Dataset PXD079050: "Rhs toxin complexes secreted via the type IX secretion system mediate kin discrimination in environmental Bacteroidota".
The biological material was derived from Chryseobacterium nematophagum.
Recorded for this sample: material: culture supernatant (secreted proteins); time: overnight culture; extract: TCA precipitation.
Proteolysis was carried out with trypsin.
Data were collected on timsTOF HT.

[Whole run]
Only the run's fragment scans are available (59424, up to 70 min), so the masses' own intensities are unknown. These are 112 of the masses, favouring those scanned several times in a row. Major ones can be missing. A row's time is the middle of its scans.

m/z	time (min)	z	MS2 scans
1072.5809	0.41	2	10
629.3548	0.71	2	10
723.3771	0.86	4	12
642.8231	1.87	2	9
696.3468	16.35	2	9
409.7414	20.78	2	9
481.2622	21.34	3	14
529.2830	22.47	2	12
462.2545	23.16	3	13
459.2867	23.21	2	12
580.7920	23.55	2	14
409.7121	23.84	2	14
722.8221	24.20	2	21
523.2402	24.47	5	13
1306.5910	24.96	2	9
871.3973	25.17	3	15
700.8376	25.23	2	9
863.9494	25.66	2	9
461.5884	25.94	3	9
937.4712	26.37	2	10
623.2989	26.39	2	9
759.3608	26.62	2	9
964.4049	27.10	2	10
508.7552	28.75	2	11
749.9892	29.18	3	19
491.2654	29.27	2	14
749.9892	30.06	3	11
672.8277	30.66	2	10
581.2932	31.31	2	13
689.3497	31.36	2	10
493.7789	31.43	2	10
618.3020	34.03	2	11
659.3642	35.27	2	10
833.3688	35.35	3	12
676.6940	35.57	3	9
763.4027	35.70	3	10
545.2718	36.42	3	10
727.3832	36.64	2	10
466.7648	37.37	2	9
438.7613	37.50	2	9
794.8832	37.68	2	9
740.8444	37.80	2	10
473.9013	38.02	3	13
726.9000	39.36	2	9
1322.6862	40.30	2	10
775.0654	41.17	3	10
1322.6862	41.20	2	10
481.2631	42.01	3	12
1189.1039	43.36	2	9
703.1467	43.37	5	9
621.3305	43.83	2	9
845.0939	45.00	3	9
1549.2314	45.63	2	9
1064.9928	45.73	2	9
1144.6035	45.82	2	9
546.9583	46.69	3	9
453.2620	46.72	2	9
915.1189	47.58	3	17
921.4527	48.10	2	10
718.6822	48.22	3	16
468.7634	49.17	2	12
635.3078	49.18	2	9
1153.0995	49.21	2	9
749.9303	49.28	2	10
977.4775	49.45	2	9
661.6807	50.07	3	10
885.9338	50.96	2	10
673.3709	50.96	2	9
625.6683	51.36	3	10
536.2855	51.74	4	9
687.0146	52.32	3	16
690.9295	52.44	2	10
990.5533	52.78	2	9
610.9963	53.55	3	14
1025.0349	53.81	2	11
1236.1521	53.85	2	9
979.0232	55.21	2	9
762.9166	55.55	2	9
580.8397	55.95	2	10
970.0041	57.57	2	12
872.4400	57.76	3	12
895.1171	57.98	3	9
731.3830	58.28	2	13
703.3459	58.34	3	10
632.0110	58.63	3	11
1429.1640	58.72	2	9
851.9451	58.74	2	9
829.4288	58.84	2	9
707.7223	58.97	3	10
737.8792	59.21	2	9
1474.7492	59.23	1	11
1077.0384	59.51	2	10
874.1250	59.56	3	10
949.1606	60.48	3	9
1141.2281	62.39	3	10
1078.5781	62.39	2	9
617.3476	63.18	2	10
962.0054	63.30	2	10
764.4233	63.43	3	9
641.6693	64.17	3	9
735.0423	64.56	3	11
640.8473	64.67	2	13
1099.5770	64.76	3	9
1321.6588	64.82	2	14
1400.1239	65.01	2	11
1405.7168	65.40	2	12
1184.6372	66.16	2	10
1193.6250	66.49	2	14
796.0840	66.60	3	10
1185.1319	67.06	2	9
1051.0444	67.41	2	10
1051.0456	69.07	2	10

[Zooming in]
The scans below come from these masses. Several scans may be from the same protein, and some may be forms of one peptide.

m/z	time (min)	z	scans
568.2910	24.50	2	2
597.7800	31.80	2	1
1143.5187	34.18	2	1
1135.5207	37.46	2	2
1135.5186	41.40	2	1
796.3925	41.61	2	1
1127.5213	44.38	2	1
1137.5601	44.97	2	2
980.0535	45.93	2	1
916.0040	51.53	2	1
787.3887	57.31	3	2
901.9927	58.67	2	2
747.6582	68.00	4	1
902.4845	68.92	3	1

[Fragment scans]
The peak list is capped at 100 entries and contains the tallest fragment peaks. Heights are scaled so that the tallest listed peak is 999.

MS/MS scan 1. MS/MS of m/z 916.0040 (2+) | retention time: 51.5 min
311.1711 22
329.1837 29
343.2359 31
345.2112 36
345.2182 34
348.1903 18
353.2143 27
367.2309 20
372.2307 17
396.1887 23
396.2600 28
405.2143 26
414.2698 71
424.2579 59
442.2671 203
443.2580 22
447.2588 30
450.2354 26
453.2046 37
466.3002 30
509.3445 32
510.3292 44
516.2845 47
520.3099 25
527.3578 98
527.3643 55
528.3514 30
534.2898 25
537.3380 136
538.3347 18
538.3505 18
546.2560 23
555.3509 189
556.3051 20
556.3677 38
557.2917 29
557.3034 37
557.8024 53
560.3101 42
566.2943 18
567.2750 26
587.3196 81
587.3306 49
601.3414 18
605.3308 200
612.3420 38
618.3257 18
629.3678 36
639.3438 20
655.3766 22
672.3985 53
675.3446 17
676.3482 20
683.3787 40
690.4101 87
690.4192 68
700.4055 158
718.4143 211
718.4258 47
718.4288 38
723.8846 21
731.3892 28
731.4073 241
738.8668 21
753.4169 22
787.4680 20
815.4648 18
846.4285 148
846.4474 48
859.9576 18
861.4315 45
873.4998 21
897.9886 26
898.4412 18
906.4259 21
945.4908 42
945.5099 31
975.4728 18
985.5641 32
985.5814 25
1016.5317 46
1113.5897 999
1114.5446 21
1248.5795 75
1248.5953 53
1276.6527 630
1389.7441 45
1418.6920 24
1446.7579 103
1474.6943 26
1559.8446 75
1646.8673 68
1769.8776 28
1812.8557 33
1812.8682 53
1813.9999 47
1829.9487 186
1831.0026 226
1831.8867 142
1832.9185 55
Putative peptide: IASLGIYPAVDPLASTSR
How sure: firm
Explained peaks:
ion	m/z
internal ASLG	329.1837
b4-H2O	367.2309
a5	414.2698
b5-H2O	424.2579
b5	442.2671
internal LGIY	447.2588
y4	450.2354
a6	527.3578
b6-H2O	537.3380
b6	555.3509
internal PLASTS	557.2917
y11²⁺	557.3034
a7	690.4192
b7-H2O	700.4055
b7	718.4143
y14²⁺	723.8846
y7	731.4073
a8	787.4680
b8	815.4648
y8	846.4285
y9	945.4908
b10	985.5641
y10	1016.5317
y11	1113.5897
y12	1276.6527
y13	1389.7441
y14	1446.7579
y15	1559.8446
y16	1646.8673
p	1831.0026
Another precursor seems to contribute: ENLGGIC[Carbamidomethyl]LNWGC[Carbamidomethyl]IPTK (2+, m/z 916.45): y3 345.2112, y5 618.3257, y7 861.4315, y8 975.4728, y10 1248.5795, y12 1418.6920

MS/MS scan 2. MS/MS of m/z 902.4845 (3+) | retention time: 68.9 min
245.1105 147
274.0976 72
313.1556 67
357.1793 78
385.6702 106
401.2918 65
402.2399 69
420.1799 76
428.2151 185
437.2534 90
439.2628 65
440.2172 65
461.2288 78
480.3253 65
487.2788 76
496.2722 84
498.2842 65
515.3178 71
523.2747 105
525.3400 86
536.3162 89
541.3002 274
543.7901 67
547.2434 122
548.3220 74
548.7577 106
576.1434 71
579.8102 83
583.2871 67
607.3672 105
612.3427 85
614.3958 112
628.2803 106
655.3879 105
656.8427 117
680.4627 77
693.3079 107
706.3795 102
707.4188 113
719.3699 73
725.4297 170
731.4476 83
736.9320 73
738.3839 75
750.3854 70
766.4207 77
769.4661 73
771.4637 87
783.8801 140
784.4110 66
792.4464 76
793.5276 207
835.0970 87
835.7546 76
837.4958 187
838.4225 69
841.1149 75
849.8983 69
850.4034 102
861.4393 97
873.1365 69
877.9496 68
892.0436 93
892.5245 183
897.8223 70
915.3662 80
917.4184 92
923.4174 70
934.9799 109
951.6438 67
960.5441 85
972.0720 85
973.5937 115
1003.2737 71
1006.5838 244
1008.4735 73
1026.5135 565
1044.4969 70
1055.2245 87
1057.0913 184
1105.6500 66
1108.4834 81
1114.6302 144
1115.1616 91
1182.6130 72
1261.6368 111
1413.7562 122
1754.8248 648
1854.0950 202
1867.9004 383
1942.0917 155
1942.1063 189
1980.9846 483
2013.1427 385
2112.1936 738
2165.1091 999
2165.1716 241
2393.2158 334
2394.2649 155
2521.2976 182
Putative peptide: ALQDIIAILGMEELSEEDKAVVYR
How sure: firm
Explained peaks:
ion	m/z
internal LQD	357.1793
b4	428.2151
y3	437.2534
y4	536.3162
b5	541.3002
y5	607.3672
b7-H2O	707.4188
y12²⁺	719.3699
b7	725.4297
y13²⁺	783.8801
y18²⁺	1026.5135
y15	1754.8248
y16	1867.9004
y17	1980.9846
y19	2165.1091
y21	2393.2158
y22	2521.2976

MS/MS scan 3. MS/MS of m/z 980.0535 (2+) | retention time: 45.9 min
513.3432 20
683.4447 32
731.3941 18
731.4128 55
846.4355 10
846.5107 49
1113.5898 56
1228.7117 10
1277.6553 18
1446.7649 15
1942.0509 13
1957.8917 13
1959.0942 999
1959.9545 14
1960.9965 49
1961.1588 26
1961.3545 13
Relative to scan 1, the neutral mass is about 128.10 Da heavier. Shared peaks include scan 1's y7, y8, y11 and y14. Shifted by that mass: scan 1's b6 to 683.4447 (b7 here), b7 to 846.5107 (b8 here).
Putative peptide: KIASLGIYPAVDPLASTSR
How sure: good
Explained peaks:
ion	m/z
b5	513.3432
b7	683.4447
y7	731.4128
y8	846.4355
b8	846.5107
y11	1113.5898
b12	1228.7117
y14	1446.7649
p	1959.0942

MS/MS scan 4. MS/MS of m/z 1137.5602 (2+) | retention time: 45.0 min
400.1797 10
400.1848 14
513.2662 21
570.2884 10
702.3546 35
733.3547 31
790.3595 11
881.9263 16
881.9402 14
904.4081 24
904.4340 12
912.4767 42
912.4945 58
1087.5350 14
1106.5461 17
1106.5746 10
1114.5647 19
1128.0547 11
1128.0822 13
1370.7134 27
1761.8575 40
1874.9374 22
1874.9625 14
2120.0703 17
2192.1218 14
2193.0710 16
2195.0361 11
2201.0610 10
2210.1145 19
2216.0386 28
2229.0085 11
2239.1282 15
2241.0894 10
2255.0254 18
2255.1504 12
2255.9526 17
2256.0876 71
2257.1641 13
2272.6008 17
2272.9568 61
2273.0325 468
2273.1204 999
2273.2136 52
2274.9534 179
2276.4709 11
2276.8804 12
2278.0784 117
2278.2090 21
Putative peptide: GQDVIGYGNPITM[Oxidation]PIGEAVNGR
How sure: good
Explained peaks:
ion	m/z
b4	400.1848
b5	513.2662
b6	570.2884
y7	702.3546
b7	733.3547
b8	790.3595
b9	904.4081
y9	912.4945
b11	1114.5647
y13	1370.7134
y17	1761.8575
y18	1874.9374

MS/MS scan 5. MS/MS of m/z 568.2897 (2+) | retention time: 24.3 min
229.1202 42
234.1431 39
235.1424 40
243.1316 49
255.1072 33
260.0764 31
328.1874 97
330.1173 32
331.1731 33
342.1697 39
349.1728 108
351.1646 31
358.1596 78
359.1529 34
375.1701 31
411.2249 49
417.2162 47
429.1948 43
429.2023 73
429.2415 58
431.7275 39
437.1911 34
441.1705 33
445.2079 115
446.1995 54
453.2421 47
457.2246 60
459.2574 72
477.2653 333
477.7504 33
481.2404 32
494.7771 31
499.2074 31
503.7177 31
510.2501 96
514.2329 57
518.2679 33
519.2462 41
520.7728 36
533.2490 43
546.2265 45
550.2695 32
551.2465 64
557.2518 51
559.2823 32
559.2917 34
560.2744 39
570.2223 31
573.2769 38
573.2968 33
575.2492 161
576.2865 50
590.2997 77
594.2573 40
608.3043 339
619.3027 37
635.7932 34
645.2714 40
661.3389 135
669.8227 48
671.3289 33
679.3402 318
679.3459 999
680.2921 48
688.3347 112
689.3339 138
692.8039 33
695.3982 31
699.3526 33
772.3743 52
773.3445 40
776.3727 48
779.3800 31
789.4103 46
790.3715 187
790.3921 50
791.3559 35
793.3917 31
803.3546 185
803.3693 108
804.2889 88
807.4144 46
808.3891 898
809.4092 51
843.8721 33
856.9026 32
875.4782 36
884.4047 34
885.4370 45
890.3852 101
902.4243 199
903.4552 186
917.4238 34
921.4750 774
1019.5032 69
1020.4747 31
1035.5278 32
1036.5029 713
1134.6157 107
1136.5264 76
Putative peptide: VDLEAMKDSK
How sure: firm
Explained peaks:
ion	m/z
internal DL	229.1202
y2	234.1431
b3	328.1874
y6-H2O²⁺	331.1731
y3	349.1728
internal DLE	358.1596
internal MKD	375.1701
internal DLEA	429.2023
b4	457.2246
y4-H2O	459.2574
y4	477.2653
b5-H2O	510.2501
p-H2O²⁺	559.2823
y5-H2O	590.2997
y5	608.3043
y6-H2O	661.3389
y6	679.3459
y7-H2O	790.3715
y7-NH3	791.3559
y7	808.3891
b8-H2O	884.4047
b8	902.4243
y8-H2O	903.4552
y8	921.4750
y9	1036.5029

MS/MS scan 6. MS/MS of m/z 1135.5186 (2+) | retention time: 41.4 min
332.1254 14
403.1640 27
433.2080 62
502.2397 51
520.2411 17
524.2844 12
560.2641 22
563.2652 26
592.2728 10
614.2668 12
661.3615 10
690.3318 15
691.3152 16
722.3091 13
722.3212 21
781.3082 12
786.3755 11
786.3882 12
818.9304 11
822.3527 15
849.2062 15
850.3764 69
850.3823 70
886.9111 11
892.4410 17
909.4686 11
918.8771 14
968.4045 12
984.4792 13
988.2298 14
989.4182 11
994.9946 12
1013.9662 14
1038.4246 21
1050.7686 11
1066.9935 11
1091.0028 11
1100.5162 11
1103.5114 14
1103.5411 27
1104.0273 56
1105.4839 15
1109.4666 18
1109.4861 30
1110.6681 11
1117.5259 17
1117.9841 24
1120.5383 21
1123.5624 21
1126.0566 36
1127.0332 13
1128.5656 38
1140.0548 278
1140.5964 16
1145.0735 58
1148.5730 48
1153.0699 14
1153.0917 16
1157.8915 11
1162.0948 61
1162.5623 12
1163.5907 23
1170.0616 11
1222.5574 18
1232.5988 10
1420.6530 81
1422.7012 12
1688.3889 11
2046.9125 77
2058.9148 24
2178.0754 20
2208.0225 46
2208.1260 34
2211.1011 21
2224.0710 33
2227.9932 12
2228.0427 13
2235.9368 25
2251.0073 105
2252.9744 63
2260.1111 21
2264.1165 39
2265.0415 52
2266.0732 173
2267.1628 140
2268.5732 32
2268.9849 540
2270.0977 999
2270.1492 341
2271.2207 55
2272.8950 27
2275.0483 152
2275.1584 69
Putative peptide: M[Oxidation]PSAVGYQPTLASEMGAMQER
How sure: good
Explained peaks:
ion	m/z
b3	332.1254
b4	403.1640
b5	502.2397
y4	563.2652
y6	691.3152
b7	722.3212
b8-CH4SO	786.3755
y7	822.3527
b8	850.3764
b10-CH4SO	984.4792
y9	1038.4246
p-CH4SO²⁺	1103.5114
y10	1109.4666
y11	1222.5574
b12	1232.5988
y13	1420.6530

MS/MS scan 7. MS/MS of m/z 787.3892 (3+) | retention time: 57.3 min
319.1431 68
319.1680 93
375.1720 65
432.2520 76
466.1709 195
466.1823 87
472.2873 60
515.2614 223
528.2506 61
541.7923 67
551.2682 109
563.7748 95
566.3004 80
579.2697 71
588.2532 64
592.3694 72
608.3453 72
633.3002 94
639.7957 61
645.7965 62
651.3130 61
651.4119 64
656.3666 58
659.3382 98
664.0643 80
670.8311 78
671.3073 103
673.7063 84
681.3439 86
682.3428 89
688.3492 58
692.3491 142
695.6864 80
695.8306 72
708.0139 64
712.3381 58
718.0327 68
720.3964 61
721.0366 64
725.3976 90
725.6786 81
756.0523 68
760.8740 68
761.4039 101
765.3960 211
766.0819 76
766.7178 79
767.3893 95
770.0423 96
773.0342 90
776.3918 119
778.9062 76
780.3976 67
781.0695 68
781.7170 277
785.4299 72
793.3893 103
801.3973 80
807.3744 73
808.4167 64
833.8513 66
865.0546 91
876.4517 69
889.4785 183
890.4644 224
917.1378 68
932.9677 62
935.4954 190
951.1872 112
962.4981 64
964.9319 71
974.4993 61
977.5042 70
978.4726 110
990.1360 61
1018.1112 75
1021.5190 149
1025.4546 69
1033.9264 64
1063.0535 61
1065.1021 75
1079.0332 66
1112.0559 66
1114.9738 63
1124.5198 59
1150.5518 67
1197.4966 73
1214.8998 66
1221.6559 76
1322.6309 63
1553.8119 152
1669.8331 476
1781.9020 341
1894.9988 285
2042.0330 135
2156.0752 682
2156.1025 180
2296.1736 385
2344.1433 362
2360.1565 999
Putative peptide: GFNM[Oxidation]IIDGELDHLPEAAFNLK
How sure: good
Explained peaks:
ion	m/z
b3	319.1431
internal NM[Oxidation]I	375.1720
b4	466.1709
b5-CH4SO	515.2614
a5	551.2682
b5	579.2697
b6	692.3491
p-NH3³⁺	781.7170
b7	807.3744
y8	889.4785
y18²⁺	1021.5190
y14	1553.8119
y16	1781.9020
y17	1894.9988
y18	2042.0330
y19	2156.0752
p	2360.1565

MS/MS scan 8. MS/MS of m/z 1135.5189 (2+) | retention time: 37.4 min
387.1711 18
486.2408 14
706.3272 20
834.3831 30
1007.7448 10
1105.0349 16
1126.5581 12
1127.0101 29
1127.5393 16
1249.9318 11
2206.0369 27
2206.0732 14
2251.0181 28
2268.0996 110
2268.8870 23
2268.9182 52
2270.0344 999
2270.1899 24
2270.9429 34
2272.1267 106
Putative peptide: MPSAVGYQPTLASEM[Oxidation]GAMQER
How sure: speculative
Other contenders: MPSAVGYQPTLASEMGAM[Oxidation]QER (speculative)
Positional isomers that this scan does not fully resolve.
Explained peaks for the first candidate:
ion	m/z
b4	387.1711
b5	486.2408
b7	706.3272
b8	834.3831
p-NH3²⁺	1127.0101
b11-H2O	1127.5393
p	2270.0344

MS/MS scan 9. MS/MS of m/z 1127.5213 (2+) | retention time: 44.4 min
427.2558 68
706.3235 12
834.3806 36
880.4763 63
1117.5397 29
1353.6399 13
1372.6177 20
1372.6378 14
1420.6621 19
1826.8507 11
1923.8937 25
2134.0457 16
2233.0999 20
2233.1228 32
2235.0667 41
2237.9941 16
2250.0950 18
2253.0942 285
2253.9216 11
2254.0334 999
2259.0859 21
Compared with scan 6, the neutral mass is about 15.99 Da lighter. Shared peaks include scan 6's y13. Shifted by that mass: scan 6's b7 to 706.3235, b8 to 834.3806.
Putative peptide: MPSAVGYQPTLASEMGAMQER
How sure: tentative
Explained peaks:
ion	m/z
b7	706.3235
b8	834.3806
y13	1420.6621
p	2254.0334

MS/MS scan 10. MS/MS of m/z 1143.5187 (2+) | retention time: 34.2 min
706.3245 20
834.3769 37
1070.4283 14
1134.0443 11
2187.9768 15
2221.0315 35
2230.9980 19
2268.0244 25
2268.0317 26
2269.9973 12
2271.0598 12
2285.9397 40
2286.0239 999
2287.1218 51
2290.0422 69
Putative peptide: MPSAVGYQPTLASEM[Oxidation]GAM[Oxidation]QER
How sure: tentative
Explained peaks:
ion	m/z
b7	706.3245
b8	834.3769
y9	1070.4283
p	2286.0239

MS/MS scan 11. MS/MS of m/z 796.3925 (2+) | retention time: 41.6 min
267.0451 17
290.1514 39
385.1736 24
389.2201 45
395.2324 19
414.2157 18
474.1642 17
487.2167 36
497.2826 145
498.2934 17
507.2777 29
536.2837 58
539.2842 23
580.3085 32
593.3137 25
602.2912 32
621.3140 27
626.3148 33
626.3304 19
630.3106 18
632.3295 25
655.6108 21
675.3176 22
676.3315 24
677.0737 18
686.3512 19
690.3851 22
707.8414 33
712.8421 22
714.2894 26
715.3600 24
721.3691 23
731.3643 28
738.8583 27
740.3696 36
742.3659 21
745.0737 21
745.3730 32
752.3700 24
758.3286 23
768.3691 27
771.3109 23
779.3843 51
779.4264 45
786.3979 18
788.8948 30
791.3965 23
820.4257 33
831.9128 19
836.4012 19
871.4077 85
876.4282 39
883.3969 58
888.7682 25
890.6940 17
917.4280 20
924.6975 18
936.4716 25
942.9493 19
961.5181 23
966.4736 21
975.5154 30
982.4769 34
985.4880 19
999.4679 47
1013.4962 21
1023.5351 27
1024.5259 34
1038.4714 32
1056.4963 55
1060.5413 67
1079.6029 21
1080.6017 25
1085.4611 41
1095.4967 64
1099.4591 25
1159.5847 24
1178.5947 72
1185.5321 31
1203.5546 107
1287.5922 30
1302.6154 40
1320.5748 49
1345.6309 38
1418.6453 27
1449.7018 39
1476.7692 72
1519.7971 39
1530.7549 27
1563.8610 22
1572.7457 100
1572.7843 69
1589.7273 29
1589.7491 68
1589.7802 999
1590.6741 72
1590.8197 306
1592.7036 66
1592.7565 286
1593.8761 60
Putative peptide: AAFVFGQMNEPPGAR
How sure: firm
Explained peaks:
ion	m/z
b3	290.1514
b4	389.2201
y5	497.2826
b5	536.2837
b6	593.3137
y11²⁺	602.2912
y6	626.3304
b7	721.3691
y7	740.3696
y14-NH3²⁺	752.3700
y8	871.4077
y9	999.4679
y10-H2O	1038.4714
y10	1056.4963
b10	1095.4967
y11-H2O	1185.5321
y11	1203.5546
y12	1302.6154
y13	1449.7018

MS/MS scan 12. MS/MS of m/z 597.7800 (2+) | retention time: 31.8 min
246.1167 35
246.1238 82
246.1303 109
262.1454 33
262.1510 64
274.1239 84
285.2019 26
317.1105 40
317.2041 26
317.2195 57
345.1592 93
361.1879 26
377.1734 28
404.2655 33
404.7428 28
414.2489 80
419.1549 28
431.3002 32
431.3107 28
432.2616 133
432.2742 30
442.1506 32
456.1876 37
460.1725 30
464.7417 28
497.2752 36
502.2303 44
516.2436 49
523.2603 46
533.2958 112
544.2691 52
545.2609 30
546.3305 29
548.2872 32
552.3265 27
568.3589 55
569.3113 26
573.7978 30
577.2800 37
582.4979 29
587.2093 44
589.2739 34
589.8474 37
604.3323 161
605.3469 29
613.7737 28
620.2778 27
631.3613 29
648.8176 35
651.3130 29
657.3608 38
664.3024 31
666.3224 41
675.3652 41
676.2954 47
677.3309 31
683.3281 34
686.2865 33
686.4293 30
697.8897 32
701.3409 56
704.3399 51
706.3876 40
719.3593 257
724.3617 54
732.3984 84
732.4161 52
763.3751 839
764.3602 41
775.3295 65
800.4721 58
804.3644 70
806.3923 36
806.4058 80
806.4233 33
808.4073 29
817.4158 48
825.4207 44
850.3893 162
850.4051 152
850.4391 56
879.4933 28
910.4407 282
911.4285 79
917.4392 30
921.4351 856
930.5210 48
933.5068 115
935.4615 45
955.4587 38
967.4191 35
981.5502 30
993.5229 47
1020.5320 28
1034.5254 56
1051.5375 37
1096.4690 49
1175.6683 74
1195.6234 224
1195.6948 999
Putative peptide: C[Carbamidomethyl]IAMDATDGLK
How sure: firm
Explained peaks:
ion	m/z
a2	246.1238
b2	274.1239
y3	317.2195
b3	345.1592
y5	533.2958
p-NH3²⁺	589.2739
y6	604.3323
y7-H2O	701.3409
y7	719.3593
y8	850.4051
y9	921.4351
y10	1034.5254
Another precursor seems to contribute: QLGADHVIISTDDSQMEDVKGK (4+, m/z 597.30): y4 431.3002, y5 546.3305, y6 675.3652, y7 806.4058

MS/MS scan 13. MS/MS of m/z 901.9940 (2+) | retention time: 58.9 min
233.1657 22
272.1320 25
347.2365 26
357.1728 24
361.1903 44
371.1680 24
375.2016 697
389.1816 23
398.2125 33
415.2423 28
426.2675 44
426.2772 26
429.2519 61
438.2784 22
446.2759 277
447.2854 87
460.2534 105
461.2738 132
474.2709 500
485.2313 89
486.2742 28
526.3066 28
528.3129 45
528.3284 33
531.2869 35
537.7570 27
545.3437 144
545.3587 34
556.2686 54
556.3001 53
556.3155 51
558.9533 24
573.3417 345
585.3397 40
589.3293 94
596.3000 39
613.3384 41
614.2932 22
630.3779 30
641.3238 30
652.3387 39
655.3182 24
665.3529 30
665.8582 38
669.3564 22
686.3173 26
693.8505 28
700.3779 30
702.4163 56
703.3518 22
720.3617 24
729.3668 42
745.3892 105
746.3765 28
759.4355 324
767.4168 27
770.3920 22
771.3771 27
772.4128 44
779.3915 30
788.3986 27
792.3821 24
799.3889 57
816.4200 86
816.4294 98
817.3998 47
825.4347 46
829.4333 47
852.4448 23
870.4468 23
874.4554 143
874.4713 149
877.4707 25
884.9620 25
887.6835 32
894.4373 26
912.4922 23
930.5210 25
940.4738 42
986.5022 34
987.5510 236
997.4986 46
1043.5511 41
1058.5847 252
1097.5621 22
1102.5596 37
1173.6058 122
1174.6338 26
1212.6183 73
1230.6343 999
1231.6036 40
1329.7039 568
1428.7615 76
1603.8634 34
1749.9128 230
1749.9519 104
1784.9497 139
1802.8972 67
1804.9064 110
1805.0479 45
Putative peptide: LFNVVGDAIDGLQNISK
How sure: firm
Explained peaks:
ion	m/z
a2	233.1657
internal FNV	361.1903
b3	375.2016
a4	446.2759
internal FNVV	460.2534
y4	461.2738
b4	474.2709
a5	545.3437
b5-NH3	556.3155
b5	573.3417
y5	589.3293
b6-NH3	613.3384
y13²⁺	665.3529
y13²⁺ 13C	665.8582
y6	702.4163
b7	745.3892
y7	759.4355
b8-NH3	799.3889
b8	816.4294
y8	874.4554
b9-NH3	912.4922
y9	987.5510
y10	1058.5847
y11	1173.6058
y12-H2O	1212.6183
y12	1230.6343
y13	1329.7039
y14	1428.7615

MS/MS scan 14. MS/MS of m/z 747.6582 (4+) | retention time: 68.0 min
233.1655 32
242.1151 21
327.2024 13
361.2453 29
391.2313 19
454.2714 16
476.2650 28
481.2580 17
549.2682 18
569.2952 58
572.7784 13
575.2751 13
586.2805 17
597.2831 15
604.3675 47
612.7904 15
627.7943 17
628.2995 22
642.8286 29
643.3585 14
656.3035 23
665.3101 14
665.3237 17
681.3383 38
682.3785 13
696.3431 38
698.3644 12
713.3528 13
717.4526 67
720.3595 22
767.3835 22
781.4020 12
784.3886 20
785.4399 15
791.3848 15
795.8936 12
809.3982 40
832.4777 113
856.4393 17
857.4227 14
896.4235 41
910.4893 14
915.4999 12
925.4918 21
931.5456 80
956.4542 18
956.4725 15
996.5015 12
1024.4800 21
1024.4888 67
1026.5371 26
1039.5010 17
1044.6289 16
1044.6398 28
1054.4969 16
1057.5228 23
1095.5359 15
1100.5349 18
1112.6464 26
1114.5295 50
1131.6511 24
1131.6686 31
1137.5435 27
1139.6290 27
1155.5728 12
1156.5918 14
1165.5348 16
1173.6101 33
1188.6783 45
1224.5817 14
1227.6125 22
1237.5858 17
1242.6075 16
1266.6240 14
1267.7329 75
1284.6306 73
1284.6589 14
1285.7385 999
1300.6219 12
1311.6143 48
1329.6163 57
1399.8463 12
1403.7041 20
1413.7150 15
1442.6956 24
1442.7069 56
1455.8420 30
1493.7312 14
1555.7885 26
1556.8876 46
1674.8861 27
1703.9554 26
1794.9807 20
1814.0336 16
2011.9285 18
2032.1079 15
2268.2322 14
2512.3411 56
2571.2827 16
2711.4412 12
Putative peptide: FLSQPFHVAEQFTGIPGSLVDIKDTIK
How sure: firm
Explained peaks:
ion	m/z
a2	233.1655
internal PGS	242.1151
y3	361.2453
y4	476.2650
internal PFHV	481.2580
internal PGSLVD	569.2952
y5	604.3675
b11²⁺	642.8286
internal PFHVAE	681.3383
y6	717.4526
b6	720.3595
y7	832.4777
b7	857.4227
y8	931.5456
y9	1044.6289
y10	1131.6686
b10	1156.5918
y11	1188.6783
b11-H2O	1266.6240
y12-H2O	1267.7329
b11	1284.6306
y12	1285.7385
b12-H2O	1413.7150
y14	1455.8420
y15	1556.8876
y16	1703.9554
y17-H2O	1814.0336
y19	2032.1079
y21	2268.2322
b23	2512.3411

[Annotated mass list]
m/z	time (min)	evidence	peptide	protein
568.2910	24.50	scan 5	VDLEAMKDSK	atpD
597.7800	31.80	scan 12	C[Carbamidomethyl]IAMDATDGLK	atpD
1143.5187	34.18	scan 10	MPSAVGYQPTLASEM[Oxidation]GAM[Oxidation]QER (uncertain)	atpD, if the peptide is right
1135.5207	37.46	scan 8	MPSAVGYQPTLASEM[Oxidation]GAMQER (only a guess)	atpD, if the peptide is right
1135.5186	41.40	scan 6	M[Oxidation]PSAVGYQPTLASEMGAMQER	atpD
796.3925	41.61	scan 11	AAFVFGQMNEPPGAR	atpD
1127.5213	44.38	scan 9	MPSAVGYQPTLASEMGAMQER (uncertain)	atpD, if the peptide is right
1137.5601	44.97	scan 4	GQDVIGYGNPITM[Oxidation]PIGEAVNGR	atpD
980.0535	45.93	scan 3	KIASLGIYPAVDPLASTSR	atpD
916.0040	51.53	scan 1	IASLGIYPAVDPLASTSR	atpD
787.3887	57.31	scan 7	GFNM[Oxidation]IIDGELDHLPEAAFNLK	atpD
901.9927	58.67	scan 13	LFNVVGDAIDGLQNISK	atpD
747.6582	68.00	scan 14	FLSQPFHVAEQFTGIPGSLVDIKDTIK	atpD
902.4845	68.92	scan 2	ALQDIIAILGMEELSEEDKAVVYR	atpD

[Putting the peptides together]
- Scans 1, 2, 3, 4, 5, 6, 7, 11, 12, 13 and 14: 11 peptides of ATP synthase subunit beta (atpD, A0A3M7L8I3). These scans cover residues 59-69, 71-109, 225-249, 299-319, 362-380, 407-430 and 437-484 of its 502 residues. Scans 8, 9 and 10 may belong here too.